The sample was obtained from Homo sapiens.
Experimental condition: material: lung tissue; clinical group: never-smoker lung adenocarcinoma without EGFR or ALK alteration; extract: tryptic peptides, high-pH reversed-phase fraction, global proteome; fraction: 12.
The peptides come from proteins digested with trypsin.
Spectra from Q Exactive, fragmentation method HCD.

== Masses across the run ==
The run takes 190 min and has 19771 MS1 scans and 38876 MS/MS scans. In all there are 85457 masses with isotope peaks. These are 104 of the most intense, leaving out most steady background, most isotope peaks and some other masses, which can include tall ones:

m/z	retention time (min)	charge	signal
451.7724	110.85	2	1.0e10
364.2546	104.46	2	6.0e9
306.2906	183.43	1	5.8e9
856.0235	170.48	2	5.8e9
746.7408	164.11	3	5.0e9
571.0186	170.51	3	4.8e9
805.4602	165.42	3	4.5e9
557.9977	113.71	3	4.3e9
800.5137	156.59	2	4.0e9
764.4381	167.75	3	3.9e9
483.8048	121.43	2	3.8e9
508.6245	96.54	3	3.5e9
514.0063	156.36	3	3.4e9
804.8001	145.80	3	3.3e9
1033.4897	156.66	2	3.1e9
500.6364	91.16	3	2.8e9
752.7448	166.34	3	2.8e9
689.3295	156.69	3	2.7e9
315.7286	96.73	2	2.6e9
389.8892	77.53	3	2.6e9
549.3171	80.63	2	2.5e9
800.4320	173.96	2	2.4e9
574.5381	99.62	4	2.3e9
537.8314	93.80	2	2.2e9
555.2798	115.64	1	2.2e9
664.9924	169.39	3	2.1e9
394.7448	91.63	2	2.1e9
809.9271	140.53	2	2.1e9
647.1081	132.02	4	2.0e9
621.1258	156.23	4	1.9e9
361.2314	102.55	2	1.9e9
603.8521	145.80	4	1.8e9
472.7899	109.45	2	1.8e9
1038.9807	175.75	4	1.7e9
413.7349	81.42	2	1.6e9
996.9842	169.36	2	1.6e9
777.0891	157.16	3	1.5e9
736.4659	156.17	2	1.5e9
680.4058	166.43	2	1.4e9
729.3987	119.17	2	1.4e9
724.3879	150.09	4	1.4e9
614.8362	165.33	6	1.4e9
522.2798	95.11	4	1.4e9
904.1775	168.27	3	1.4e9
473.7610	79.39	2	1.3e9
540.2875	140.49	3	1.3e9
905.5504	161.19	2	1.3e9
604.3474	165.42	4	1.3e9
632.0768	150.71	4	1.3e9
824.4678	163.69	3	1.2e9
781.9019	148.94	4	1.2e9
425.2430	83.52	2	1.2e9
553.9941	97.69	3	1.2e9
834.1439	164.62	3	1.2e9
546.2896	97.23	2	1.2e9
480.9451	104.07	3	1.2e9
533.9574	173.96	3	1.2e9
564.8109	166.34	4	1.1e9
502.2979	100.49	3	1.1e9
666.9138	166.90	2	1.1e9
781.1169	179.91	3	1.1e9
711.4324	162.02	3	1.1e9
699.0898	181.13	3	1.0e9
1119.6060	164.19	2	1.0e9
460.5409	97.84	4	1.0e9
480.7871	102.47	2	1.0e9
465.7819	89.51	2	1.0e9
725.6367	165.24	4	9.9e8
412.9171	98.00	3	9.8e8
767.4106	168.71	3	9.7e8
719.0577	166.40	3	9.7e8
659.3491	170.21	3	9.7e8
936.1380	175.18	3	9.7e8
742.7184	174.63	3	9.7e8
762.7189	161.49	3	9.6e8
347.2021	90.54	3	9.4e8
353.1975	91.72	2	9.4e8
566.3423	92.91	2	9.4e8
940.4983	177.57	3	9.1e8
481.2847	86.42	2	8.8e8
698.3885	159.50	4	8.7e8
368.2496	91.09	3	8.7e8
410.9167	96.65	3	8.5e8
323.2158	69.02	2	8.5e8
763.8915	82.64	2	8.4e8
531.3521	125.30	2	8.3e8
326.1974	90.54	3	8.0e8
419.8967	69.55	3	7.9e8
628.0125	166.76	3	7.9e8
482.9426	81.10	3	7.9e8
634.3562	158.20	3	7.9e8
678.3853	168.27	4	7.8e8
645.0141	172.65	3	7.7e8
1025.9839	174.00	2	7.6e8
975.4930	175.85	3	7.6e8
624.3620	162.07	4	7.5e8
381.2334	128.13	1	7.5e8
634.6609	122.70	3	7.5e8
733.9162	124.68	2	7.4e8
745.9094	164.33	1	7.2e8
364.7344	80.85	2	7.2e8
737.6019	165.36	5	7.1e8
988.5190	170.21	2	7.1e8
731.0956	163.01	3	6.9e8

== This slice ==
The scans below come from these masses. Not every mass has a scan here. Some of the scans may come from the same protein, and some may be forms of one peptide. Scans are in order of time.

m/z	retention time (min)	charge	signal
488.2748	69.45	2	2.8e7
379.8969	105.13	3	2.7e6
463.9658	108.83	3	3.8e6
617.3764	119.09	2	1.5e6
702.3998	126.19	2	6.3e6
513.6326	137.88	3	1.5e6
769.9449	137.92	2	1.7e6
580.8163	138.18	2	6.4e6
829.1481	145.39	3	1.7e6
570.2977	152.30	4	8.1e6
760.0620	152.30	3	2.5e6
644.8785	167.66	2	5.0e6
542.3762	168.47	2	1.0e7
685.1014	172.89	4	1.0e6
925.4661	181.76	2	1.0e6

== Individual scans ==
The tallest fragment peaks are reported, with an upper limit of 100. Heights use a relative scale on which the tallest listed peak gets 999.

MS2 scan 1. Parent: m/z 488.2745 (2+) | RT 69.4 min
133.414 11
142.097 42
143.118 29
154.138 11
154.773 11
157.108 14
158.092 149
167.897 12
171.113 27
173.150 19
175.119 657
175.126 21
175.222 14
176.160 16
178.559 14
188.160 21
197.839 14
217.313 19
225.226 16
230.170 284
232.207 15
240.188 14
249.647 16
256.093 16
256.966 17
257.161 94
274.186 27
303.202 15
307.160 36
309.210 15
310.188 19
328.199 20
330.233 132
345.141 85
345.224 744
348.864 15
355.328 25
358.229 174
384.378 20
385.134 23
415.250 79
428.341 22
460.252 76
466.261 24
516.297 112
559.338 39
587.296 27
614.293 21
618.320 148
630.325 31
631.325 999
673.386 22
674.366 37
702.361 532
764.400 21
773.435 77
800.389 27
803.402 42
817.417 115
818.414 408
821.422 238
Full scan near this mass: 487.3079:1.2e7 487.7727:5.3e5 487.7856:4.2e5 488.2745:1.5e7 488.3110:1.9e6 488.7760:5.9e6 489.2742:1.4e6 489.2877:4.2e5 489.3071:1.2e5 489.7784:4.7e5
Peak identities: 175.12 -> y1 +R; 274.19 -> y2 +V; 345.22 -> y3 +A; 460.25 -> y4 +D; 618.32 -> y6 +GT; 358.23 -> b1 +[TMT6plex]-Q; 415.25 -> b2 +G; 516.30 -> b3 +T; 631.33 -> b4 +D; 702.36 -> b5 +A; 157.11 -> y1-18; 158.09 -> y1-17; 257.16 -> y2-17; 328.20 -> y3-17; 614.29 -> b4-17; 330.23 -> a1; 674.37 -> a5; 143.12 -> internal AV-28; 171.11 -> internal AV; 345.14 -> internal GTDA; 230.17 -> cleaved tag
Peptide call: [TMT6plex]-QGTDAVR
Confidence: almost certain, 99%
Protein: Osteoclast-stimulating factor 1 (OSTF1, Q92882)

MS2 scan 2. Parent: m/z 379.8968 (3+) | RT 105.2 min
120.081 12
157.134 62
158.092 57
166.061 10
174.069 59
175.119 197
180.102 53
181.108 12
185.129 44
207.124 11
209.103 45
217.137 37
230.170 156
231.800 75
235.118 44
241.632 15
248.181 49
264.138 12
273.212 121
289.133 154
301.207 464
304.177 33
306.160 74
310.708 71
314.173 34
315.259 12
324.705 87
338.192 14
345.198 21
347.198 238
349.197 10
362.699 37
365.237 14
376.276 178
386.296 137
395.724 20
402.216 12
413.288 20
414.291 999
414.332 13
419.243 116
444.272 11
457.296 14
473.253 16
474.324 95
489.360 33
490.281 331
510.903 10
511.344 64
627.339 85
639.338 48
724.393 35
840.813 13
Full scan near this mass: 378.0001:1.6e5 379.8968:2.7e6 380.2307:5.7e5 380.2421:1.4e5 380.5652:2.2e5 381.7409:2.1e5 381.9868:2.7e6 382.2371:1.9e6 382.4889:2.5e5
Peak identities: 175.12 -> y1 +R; 306.16 -> y2 +M; 419.24 -> y3 +I; 490.28 -> y4 +A; 627.34 -> y5 +H; 314.17 -> y5(2+); 724.39 -> y6 +P; 362.70 -> y6(2+); 301.21 -> b1 +[TMT6plex]-A; 414.29 -> b2 +L; 511.34 -> b3 +P; 324.71 -> b4(2+) +H; 158.09 -> y1-17; 289.13 -> y2-17; 402.22 -> y3-17; 473.25 -> y4-17; 273.21 -> a1; 386.30 -> a2; 157.13 -> internal AI-28; 181.11 -> internal HA-28; 185.13 -> internal AI; 207.12 -> internal PH-28; 209.10 -> internal HA; 235.12 -> internal PH; 230.17 -> cleaved tag
Peptide call: [TMT6plex]-ALPHAIMR
Confidence: almost certain, 99%
Protein: Actin, alpha skeletal muscle (ACTA1, P68133) (or a close relative)

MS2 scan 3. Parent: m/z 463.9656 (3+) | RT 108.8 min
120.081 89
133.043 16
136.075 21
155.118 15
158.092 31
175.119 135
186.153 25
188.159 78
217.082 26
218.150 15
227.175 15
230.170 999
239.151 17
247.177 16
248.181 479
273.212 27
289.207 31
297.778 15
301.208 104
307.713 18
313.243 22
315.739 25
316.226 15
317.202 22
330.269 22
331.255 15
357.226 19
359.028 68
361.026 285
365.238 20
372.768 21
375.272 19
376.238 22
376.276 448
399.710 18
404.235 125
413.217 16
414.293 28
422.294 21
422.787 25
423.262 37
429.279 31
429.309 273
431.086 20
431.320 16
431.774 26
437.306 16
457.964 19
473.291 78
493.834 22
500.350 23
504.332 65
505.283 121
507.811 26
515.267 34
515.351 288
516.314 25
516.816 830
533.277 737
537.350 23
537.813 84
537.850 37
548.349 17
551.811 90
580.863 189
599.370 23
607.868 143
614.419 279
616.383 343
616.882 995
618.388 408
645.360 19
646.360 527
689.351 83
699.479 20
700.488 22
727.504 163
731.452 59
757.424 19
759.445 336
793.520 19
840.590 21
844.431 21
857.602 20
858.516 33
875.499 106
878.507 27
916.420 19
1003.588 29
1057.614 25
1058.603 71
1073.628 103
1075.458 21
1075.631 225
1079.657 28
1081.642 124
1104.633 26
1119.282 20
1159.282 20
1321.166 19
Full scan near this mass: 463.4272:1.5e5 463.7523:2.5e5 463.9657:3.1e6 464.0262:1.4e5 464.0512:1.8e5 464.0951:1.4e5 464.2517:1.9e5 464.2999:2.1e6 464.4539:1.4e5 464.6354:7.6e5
Peak identities: 376.28 -> y1 +K[TMT6plex]; 316.23 -> y3(2+) +VR; 372.77 -> y4(2+) +L; 429.31 -> y5(2+) +L; 493.83 -> y6(2+) +E; 537.35 -> y7(2+) +S; 317.20 -> b1 +[TMT6plex]-S; 404.24 -> b2 +S; 533.28 -> b3 +E; 646.36 -> b4 +L; 759.45 -> b5 +L; 858.52 -> b6 +V; 507.81 -> b7(2+) +R; 515.35 -> y2-17; 614.42 -> y3-17; 307.71 -> y3-17(2+); 727.50 -> y4-17; 840.59 -> y5-17; 515.27 -> b3-18; 289.21 -> a1; 376.24 -> a2; 505.28 -> a3; 731.45 -> a5; 457.96 -> parent-18(3+); 230.17 -> cleaved tag
Peptide call: [TMT6plex]-SSELLVRK[TMT6plex]
Confidence: almost certain, 99%
Protein: Kinesin light chain 4 (KLC4, Q9NSK0)

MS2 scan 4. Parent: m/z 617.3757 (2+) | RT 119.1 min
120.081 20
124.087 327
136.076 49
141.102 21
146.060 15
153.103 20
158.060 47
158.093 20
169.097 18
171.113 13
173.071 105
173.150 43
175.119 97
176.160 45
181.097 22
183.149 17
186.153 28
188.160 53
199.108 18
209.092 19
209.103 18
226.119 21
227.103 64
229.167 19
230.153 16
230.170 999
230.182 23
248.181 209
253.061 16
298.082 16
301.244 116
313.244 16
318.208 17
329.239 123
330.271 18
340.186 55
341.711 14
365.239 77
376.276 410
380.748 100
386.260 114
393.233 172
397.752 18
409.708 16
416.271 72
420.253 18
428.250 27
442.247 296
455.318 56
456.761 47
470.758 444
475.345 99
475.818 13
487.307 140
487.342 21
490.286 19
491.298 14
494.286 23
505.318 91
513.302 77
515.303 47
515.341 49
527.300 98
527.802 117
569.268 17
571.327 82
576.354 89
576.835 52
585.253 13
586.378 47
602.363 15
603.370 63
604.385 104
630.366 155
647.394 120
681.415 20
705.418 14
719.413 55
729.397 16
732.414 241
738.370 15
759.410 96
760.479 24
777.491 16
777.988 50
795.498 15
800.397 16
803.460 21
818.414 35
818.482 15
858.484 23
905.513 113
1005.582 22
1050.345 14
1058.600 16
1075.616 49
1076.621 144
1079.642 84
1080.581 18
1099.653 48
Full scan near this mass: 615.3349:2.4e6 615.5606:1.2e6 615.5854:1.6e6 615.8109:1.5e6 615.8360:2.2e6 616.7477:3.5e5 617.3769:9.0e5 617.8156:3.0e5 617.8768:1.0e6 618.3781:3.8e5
Peak identities: 376.28 -> y1 +K[TMT6plex]; 475.35 -> y2 +V; 604.39 -> y3 +E; 719.41 -> y4 +D; 818.48 -> y5 +V; 905.51 -> y6 +S; 329.24 -> b1 +[TMT6plex]-V; 416.27 -> b2 +S; 515.34 -> b3 +V; 630.37 -> b4 +D; 759.41 -> b5 +E; 858.48 -> b6 +V; 586.38 -> y3-18; 301.24 -> a1; 487.34 -> a3; 230.17 -> cleaved tag
Peptide call: [TMT6plex]-VSVDEVK[TMT6plex]
Confidence: almost certain, 99%
Protein: Glutamate dehydrogenase 1, mitochondrial (GLUD1, P00367) (or a close relative)

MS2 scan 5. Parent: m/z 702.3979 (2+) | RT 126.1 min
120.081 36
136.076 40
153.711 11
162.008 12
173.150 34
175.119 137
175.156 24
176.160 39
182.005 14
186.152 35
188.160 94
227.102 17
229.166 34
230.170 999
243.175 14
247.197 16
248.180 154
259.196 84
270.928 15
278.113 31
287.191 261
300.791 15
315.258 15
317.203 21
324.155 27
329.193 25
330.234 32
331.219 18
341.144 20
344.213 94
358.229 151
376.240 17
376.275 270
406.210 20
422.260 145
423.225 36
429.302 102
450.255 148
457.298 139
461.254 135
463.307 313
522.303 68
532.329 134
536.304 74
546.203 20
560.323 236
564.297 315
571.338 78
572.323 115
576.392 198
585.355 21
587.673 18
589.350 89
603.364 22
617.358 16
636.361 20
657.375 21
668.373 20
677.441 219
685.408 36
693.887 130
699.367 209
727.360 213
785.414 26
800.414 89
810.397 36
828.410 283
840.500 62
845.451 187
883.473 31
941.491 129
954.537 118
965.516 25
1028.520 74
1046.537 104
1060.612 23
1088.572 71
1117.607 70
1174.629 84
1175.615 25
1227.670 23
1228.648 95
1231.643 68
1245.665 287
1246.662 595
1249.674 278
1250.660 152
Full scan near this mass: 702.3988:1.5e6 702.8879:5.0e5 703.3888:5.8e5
Peak identities: 376.28 -> y1 +K[TMT6plex]; 463.31 -> y2 +S; 576.39 -> y3 +L; 677.44 -> y4 +T; 840.50 -> y5 +Y; 954.54 -> y6 +N; 1117.61 -> y7 +Y; 287.19 -> b1 +[TMT6plex]-G; 450.26 -> b2 +Y; 564.30 -> b3 +N; 727.36 -> b4 +Y; 828.41 -> b5 +T; 941.49 -> b6 +L; 1028.52 -> b7 +S; 810.40 -> b5-18; 259.20 -> a1; 422.26 -> a2; 536.30 -> a3; 699.37 -> a4; 800.41 -> a5; 693.89 -> parent-17(2+); 136.08 -> immonium Y; 230.17 -> cleaved tag
Peptide call: [TMT6plex]-GYNYTLSK[TMT6plex]
Confidence: almost certain, 99%
Protein: Protein S100-A11 (S100A11, P31949)

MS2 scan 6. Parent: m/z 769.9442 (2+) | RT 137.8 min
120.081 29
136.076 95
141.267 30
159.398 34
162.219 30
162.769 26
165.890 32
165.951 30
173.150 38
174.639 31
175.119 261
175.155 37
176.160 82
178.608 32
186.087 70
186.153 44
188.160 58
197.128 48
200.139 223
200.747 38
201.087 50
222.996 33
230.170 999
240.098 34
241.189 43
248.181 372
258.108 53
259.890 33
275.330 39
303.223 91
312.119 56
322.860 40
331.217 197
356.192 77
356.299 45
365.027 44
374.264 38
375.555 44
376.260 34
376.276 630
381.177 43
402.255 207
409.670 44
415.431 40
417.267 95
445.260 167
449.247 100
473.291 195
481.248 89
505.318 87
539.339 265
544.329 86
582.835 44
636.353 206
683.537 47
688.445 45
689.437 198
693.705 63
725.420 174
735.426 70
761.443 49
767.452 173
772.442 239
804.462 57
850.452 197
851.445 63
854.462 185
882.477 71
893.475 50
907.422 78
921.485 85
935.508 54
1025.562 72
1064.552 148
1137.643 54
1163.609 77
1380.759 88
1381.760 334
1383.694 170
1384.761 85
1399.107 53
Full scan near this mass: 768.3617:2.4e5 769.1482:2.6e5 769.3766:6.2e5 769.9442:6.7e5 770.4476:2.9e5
Peak identities: 376.28 -> y1 +K[TMT6plex]; 505.32 -> y2 +E; 689.44 -> y4 +AI; 804.46 -> y5 +N[Deamidated]; 1137.64 -> y8 +AYV; 331.22 -> b1 +[TMT6plex]-T; 402.26 -> b2 +A; 473.29 -> b3 +A; 636.35 -> b4 +Y; 735.43 -> b5 +V; 850.45 -> b6 +N[Deamidated]; 921.49 -> b7 +A; 1163.61 -> b9 +IE; 303.22 -> a1; 374.26 -> a2; 761.44 -> parent-17(2+); 136.08 -> immonium Y; 230.17 -> cleaved tag
Peptide call: [TMT6plex]-TAAYVN[Deamidated]AIEK[TMT6plex]
Confidence: almost certain, 99%
Protein: Glutamate dehydrogenase 1, mitochondrial (GLUD1, P00367) (or a close relative)

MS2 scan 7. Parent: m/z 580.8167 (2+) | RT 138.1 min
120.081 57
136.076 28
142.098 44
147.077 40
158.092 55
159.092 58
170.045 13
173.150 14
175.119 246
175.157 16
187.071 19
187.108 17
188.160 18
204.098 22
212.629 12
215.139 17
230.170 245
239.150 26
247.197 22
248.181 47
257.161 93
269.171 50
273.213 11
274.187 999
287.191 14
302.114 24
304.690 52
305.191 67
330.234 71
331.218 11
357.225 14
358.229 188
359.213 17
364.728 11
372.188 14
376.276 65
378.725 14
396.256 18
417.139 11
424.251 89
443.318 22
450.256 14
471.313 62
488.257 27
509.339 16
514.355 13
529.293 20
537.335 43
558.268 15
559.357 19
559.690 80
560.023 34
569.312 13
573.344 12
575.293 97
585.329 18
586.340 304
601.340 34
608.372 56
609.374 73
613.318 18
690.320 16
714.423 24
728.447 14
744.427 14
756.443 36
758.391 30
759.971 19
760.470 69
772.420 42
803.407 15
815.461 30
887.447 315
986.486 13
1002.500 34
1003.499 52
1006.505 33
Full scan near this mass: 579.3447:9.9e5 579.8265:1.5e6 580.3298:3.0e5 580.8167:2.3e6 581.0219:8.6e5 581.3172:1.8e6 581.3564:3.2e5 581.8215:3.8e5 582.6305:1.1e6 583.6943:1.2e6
Peak identities: 175.12 -> y1 +R; 274.19 -> y2 +V; 575.29 -> y4 +WD; 690.32 -> y5 +D; 803.41 -> y6 +L; 358.23 -> b1 +[TMT6plex]-Q; 471.31 -> b2 +L; 586.34 -> b3 +D; 772.42 -> b4 +W; 887.45 -> b5 +D; 158.09 -> y1-17; 257.16 -> y2-17; 372.19 -> y3-17; 558.27 -> y4-17; 569.31 -> b3-17; 330.23 -> a1; 443.32 -> a2; 744.43 -> a4; 302.11 -> internal DW; 417.14 -> internal DWD; 159.09 -> immonium W; 230.17 -> cleaved tag
Peptide call: [TMT6plex]-QLDWDVR
Confidence: almost certain, 99%
Protein: Ceramide synthase 6 (CERS6, Q6ZMG9)

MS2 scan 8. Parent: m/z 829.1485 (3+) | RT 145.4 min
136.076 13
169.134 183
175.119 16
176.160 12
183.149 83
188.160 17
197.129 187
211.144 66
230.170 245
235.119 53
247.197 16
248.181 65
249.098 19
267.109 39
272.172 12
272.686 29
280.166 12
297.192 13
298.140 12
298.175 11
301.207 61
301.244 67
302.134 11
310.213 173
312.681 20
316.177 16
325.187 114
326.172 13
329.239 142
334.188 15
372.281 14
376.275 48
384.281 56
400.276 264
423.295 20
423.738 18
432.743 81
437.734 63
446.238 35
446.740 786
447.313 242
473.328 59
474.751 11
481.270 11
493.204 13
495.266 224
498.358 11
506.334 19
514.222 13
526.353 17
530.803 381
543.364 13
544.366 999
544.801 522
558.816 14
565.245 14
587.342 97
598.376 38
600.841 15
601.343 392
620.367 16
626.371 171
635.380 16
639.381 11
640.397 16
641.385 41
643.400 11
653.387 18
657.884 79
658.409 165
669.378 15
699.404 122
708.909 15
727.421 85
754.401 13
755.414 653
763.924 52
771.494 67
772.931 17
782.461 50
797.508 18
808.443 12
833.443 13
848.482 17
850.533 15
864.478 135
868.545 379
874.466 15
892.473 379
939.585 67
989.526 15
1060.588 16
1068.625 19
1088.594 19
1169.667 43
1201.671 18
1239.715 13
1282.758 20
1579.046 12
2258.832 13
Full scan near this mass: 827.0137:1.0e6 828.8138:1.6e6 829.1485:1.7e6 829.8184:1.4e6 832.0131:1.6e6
Peak identities: 447.31 -> y2 +K[TMT6plex]A; 544.37 -> y3 +P; 272.69 -> y3(2+); 658.41 -> y4 +N; 771.49 -> y5 +L; 868.55 -> y6 +P; 939.59 -> y7 +A; 1068.63 -> y8 +E; 1169.67 -> y9 +T; 1282.76 -> y10 +L; 329.24 -> b1 +[TMT6plex]-V; 400.28 -> b2 +A; 626.37 -> b4 +PE; 755.41 -> b5 +E; 892.47 -> b6 +H; 446.74 -> b6(2+); 989.53 -> b7 +P; 495.27 -> b7(2+); 526.35 -> y3-18; 640.40 -> y4-18; 641.39 -> y4-17; 874.47 -> b6-18; 437.73 -> b6-18(2+); 301.24 -> a1; 372.28 -> a2; 598.38 -> a4; 727.42 -> a5; 864.48 -> a6; 183.15 -> internal PL-28; 211.14 -> internal PL; 235.12 -> internal HP; 249.10 -> internal EH-18; 267.11 -> internal EH; 298.14 -> internal APE; 302.13 -> internal TEA; 325.19 -> internal PLN; 493.20 -> internal PEEH; 230.17 -> cleaved tag
Peptide call: [TMT6plex]-VAPEEHPTLLTEAPLNPK[TMT6plex]A
Confidence: highly likely, 90%
Protein: Actin, alpha skeletal muscle (ACTA1, P68133) (or a close relative)

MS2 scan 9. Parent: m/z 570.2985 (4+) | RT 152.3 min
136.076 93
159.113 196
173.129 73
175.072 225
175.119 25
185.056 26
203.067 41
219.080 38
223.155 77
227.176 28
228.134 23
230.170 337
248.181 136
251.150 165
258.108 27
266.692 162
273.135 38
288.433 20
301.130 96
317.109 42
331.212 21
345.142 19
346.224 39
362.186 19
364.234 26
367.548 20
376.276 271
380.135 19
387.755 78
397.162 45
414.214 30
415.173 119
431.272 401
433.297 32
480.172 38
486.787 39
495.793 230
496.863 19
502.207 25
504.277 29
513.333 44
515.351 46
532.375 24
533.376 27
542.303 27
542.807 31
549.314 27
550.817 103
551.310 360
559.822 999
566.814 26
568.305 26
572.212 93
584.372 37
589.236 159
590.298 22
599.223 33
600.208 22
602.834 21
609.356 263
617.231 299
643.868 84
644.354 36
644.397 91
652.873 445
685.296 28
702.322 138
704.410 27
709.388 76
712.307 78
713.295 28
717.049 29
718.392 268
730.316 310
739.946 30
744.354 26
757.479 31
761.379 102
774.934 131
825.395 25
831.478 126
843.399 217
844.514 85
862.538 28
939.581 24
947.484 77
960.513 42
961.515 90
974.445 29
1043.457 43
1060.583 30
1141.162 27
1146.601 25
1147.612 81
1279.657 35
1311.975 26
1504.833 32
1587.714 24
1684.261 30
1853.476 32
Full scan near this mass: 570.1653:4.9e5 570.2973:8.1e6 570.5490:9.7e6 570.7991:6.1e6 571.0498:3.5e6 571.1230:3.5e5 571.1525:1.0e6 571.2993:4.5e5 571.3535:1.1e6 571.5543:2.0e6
Peak identities: 376.28 -> y1 +K[TMT6plex]; 532.38 -> y2 +R; 266.69 -> y2(2+); 331.21 -> y3(2+) +E; 387.76 -> y4(2+) +L; 431.27 -> y5(2+) +S; 495.79 -> y6(2+) +E; 559.82 -> y7(2+) +Q; 609.36 -> y8(2+) +V; 652.87 -> y9(2+) +S; 718.39 -> y10(2+) +M; 774.93 -> y11(2+) +L; 831.48 -> y12(2+) +L; 203.07 -> b2 +DS; 317.11 -> b3 +N; 480.17 -> b4 +Y; 617.23 -> b5 +H; 730.32 -> b6 +L; 843.40 -> b7 +L; 974.45 -> b8 +M; 515.35 -> y2-17; 644.40 -> y3-17; 757.48 -> y4-17; 844.51 -> y5-17; 486.79 -> y6-18(2+); 550.82 -> y7-18(2+); 551.31 -> y7-17(2+); 643.87 -> y9-18(2+); 644.35 -> y9-17(2+); 709.39 -> y10-18(2+); 185.06 -> b2-18; 599.22 -> b5-18; 600.21 -> b5-17; 712.31 -> b6-18; 713.30 -> b6-17; 825.40 -> b7-18; 1043.46 -> b9-18; 175.07 -> a2; 589.24 -> a5; 702.32 -> a6; 219.08 -> internal MS; 223.16 -> internal HL-28; 227.18 -> internal LL; 228.13 -> internal VQ; 251.15 -> internal HL; 258.11 -> internal QE; 273.14 -> internal YH-28; 301.13 -> internal YH; 345.14 -> internal QES; 364.23 -> internal HLL; 414.21 -> internal YHL; 415.17 -> internal NYH; 502.21 -> internal SNYH; 136.08 -> immonium Y; 230.17 -> cleaved tag
Peptide call: DSNYHLLMSVQESLERK[TMT6plex]
Confidence: almost certain, 99%
Protein: Glutamate dehydrogenase 1, mitochondrial (GLUD1, P00367)

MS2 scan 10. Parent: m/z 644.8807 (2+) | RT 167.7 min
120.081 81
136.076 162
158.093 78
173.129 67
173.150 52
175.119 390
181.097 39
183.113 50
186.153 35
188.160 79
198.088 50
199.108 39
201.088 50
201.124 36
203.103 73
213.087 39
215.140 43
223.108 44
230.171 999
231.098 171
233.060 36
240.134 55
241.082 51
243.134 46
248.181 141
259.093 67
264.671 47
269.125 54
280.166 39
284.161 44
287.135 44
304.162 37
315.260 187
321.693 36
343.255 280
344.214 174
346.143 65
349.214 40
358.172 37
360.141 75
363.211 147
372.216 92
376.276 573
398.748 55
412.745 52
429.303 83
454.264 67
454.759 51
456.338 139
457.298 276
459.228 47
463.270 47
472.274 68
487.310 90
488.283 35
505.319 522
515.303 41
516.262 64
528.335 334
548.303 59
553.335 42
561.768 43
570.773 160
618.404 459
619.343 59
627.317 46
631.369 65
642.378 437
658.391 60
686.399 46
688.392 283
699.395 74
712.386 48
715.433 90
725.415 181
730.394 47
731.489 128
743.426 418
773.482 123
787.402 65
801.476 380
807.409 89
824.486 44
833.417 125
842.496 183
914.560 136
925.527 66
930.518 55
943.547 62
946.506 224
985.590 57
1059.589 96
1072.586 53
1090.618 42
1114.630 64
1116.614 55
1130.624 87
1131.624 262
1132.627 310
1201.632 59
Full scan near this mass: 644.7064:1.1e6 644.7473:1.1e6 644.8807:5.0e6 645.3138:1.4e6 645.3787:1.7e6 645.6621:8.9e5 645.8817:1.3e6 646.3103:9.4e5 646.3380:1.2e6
Peak identities: 175.12 -> y1 +R; 304.16 -> y2 +E; 488.28 -> y4 +LA; 946.51 -> y8; 343.26 -> b1 +[TMT6plex]-L; 688.39 -> b4 +MVD; 801.48 -> b5 +L; 914.56 -> b6 +L; 985.59 -> b7 +A; 1114.63 -> b8 +E; 158.09 -> y1-17; 287.14 -> y2-17; 358.17 -> y3-17; 315.26 -> a1; 773.48 -> a5; 230.17 -> cleaved tag
Peptide call: [TMT6plex]-LMVDLLAER
Confidence: almost certain, 98%
Protein: Olfactory receptor 4P4 (OR4P4, Q8NGL7)

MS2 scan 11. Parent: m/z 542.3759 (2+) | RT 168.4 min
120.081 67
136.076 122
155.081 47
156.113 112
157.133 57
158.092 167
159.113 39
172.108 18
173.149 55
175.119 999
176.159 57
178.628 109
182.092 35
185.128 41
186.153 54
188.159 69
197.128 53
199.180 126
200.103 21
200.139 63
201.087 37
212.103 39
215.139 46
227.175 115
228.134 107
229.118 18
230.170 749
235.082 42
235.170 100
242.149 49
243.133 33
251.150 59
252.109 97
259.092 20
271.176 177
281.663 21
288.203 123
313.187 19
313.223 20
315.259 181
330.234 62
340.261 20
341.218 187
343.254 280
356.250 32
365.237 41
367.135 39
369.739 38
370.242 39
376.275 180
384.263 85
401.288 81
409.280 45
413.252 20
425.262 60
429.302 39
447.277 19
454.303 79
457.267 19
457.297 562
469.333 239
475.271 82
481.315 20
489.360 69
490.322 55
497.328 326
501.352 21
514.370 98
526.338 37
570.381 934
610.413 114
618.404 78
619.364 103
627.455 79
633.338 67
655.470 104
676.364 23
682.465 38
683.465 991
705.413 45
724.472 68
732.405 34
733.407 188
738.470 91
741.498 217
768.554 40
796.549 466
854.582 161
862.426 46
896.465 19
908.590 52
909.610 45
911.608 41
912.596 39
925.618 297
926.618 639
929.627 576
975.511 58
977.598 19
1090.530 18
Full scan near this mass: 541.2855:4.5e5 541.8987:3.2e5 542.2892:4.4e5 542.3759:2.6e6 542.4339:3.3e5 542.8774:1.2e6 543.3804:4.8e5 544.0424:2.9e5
Peak identities: 175.12 -> y1 +R; 288.20 -> y2 +I; 401.29 -> y3 +L; 514.37 -> y4 +I; 627.46 -> y5 +L; 741.50 -> y6 +N; 343.25 -> b1 +[TMT6plex]-L; 457.30 -> b2 +N; 570.38 -> b3 +L; 683.47 -> b4 +I; 796.55 -> b5 +L; 158.09 -> y1-17; 271.18 -> y2-17; 384.26 -> y3-17; 724.47 -> y6-17; 315.26 -> a1; 429.30 -> a2; 655.47 -> a4; 768.55 -> a5; 199.18 -> internal LI-28; 200.14 -> internal NL-28; 227.18 -> internal LI; 228.13 -> internal NL; 340.26 -> internal LIL; 341.22 -> internal NLI; 454.30 -> internal NLIL; 230.17 -> cleaved tag
Peptide call: [TMT6plex]-LNLILIR
Confidence: about even, 50%
Lower-ranked matches: [TMT6plex]-LNLLLLR, about even, 50%
Protein: Protein ABHD13 (ABHD13, Q7L211) (or a close relative)

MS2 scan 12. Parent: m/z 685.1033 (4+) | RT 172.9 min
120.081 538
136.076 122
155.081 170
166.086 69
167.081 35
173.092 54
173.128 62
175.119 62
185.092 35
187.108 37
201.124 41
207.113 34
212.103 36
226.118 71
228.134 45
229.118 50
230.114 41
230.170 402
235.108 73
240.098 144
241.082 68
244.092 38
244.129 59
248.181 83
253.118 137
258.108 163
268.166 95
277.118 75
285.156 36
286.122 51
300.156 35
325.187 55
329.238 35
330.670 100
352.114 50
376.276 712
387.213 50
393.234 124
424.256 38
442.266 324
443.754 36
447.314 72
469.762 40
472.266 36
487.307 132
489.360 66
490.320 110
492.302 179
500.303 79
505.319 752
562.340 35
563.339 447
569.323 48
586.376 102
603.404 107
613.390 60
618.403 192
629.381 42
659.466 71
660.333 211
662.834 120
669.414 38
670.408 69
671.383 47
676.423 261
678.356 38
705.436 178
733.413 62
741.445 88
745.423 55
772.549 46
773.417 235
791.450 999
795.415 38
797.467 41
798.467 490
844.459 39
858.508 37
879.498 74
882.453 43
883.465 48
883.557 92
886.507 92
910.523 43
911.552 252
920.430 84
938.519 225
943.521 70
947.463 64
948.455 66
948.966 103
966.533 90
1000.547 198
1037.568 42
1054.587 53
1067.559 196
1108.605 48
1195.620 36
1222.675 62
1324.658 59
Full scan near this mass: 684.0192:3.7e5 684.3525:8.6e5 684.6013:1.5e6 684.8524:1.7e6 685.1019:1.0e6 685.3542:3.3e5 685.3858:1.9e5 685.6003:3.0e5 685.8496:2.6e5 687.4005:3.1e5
Peak identities: 376.28 -> y1 +K[TMT6plex]; 505.32 -> y2 +E; 618.40 -> y3 +L; 705.44 -> y4 +S; 879.50 -> y6 +SS; 966.53 -> y7 +S; 1037.57 -> y8 +A; 1108.61 -> y9 +A; 393.23 -> b1 +[TMT6plex]-Y; 492.30 -> b2 +V; 563.34 -> b3 +A; 676.42 -> b4 +L; 791.45 -> b5 +D; 938.52 -> b6 +F; 1067.56 -> b7 +E; 487.31 -> y2-18; 910.52 -> a6; 155.08 -> internal AT-18; 173.09 -> internal AT; 173.13 -> internal SL-28; 201.12 -> internal SL; 212.10 -> internal AAS-18; 226.12 -> internal ATA-18; 229.12 -> internal LD; 230.11 -> internal AAS; 244.09 -> internal EN; 244.13 -> internal ATA; 277.12 -> internal FE; 300.16 -> internal ALD; 120.08 -> immonium F; 136.08 -> immonium Y; 230.17 -> cleaved tag
Peptide call: [TMT6plex]-YVALDFENEM[Oxidation]ATAASSSSLEK[TMT6plex]
Confidence: highly likely, 90%
Protein: Actin, alpha skeletal muscle (ACTA1, P68133) (or a close relative)

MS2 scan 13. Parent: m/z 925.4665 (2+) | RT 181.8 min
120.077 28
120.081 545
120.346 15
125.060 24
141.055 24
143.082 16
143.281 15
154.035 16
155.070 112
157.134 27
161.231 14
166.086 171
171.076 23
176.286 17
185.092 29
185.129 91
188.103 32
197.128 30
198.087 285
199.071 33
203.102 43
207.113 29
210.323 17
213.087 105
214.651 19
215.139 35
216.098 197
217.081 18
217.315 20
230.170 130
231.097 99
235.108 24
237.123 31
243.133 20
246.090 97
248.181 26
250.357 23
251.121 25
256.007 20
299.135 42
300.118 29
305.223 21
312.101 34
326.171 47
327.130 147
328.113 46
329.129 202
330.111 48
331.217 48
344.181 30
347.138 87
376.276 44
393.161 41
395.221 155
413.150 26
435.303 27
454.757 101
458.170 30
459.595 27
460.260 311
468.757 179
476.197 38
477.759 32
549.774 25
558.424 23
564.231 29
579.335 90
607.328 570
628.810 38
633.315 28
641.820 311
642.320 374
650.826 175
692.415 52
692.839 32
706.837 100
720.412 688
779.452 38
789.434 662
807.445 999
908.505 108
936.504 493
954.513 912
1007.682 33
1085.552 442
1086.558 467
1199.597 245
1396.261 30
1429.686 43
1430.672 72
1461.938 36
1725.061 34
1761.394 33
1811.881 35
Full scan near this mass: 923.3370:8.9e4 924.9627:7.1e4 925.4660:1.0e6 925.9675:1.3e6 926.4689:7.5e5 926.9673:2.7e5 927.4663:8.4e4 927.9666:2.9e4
Peak identities: 166.09 -> y1 +F; 237.12 -> y2 +A; 331.22 -> b1 +[TMT6plex]-T; 460.26 -> b2 +E; 607.33 -> b3 +F; 720.41 -> b4 +L; 807.45 -> b5 +S; 954.51 -> b6 +F; 1085.55 -> b7 +M; 1199.60 -> b8 +N; 1429.69 -> b10 +TE; 789.43 -> b5-18; 936.50 -> b6-18; 579.34 -> a3; 692.42 -> a4; 779.45 -> a5; 143.08 -> internal AA; 157.13 -> internal LA-28; 185.13 -> internal LA; 188.10 -> internal NT-28; 198.09 -> internal NT-18; 203.10 -> internal TE-28; 207.11 -> internal SF-28; 213.09 -> internal TE-18; 215.14 -> internal EL-28; 216.10 -> internal NT; 231.10 -> internal TE; 235.11 -> internal SF; 243.13 -> internal EL; 246.09 -> internal MN; 326.17 -> internal TEL-18; 329.13 -> internal MNT-18; 344.18 -> internal TEL; 347.14 -> internal MNT; 393.16 -> internal FMN; 120.08 -> immonium F; 230.17 -> cleaved tag; 1086.56 -> b7 isotope
Peptide call: [TMT6plex]-TEFLSFMNTELAAF
Confidence: almost certain, 99%
Protein: Protein S100-A11 (S100A11, P31949)

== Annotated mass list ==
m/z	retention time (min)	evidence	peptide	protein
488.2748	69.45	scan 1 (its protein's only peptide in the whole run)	[TMT6plex]-QGTDAVR	OSTF1 (rests on one peptide)
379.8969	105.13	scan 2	[TMT6plex]-ALPHAIMR	ACTA1 (or a close relative)
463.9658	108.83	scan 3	[TMT6plex]-SSELLVRK[TMT6plex]	KLC4
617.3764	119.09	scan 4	[TMT6plex]-VSVDEVK[TMT6plex]	GLUD1 (or a close relative)
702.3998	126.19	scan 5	[TMT6plex]-GYNYTLSK[TMT6plex]	S100A11
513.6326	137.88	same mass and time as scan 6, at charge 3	[TMT6plex]-TAAYVN[Deamidated]AIEK[TMT6plex]	GLUD1 (or a close relative)
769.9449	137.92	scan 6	[TMT6plex]-TAAYVN[Deamidated]AIEK[TMT6plex]	GLUD1 (or a close relative)
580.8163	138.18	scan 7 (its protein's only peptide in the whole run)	[TMT6plex]-QLDWDVR	CERS6 (rests on one peptide)
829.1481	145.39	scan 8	[TMT6plex]-VAPEEHPTLLTEAPLNPK[TMT6plex]A	ACTA1 (or a close relative)
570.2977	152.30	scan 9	DSNYHLLMSVQESLERK[TMT6plex]	GLUD1
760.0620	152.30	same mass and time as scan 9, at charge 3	DSNYHLLMSVQESLERK[TMT6plex]	GLUD1
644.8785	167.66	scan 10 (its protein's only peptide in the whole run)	[TMT6plex]-LMVDLLAER	OR4P4 (rests on one peptide)
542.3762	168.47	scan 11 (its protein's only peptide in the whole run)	[TMT6plex]-LNLILIR (I or L uncertain)	ABHD13 (or a close relative) (rests on one peptide)
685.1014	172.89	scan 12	[TMT6plex]-YVALDFENEM[Oxidation]ATAASSSSLEK[TMT6plex]	ACTA1 (or a close relative)
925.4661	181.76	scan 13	[TMT6plex]-TEFLSFMNTELAAF	S100A11

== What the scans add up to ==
- Scans 2, 8 and 12: 3 peptides of Actin, alpha skeletal muscle (ACTA1, P68133). These scans cover residues 98-116, 172-179 and 220-240 of its 377 residues. Each could also come from a close relative.
- Scans 4, 6 and 9: 3 peptides of Glutamate dehydrogenase 1, mitochondrial (GLUD1, P00367). These scans cover residues 156-162, 461-477 and 536-545 of its 558 residues. 2 of the peptides could also come from a close relative.
- Scans 5 and 13: 2 peptides of Protein S100-A11 (S100A11, P31949). These scans cover residues 29-50 of its 105 residues.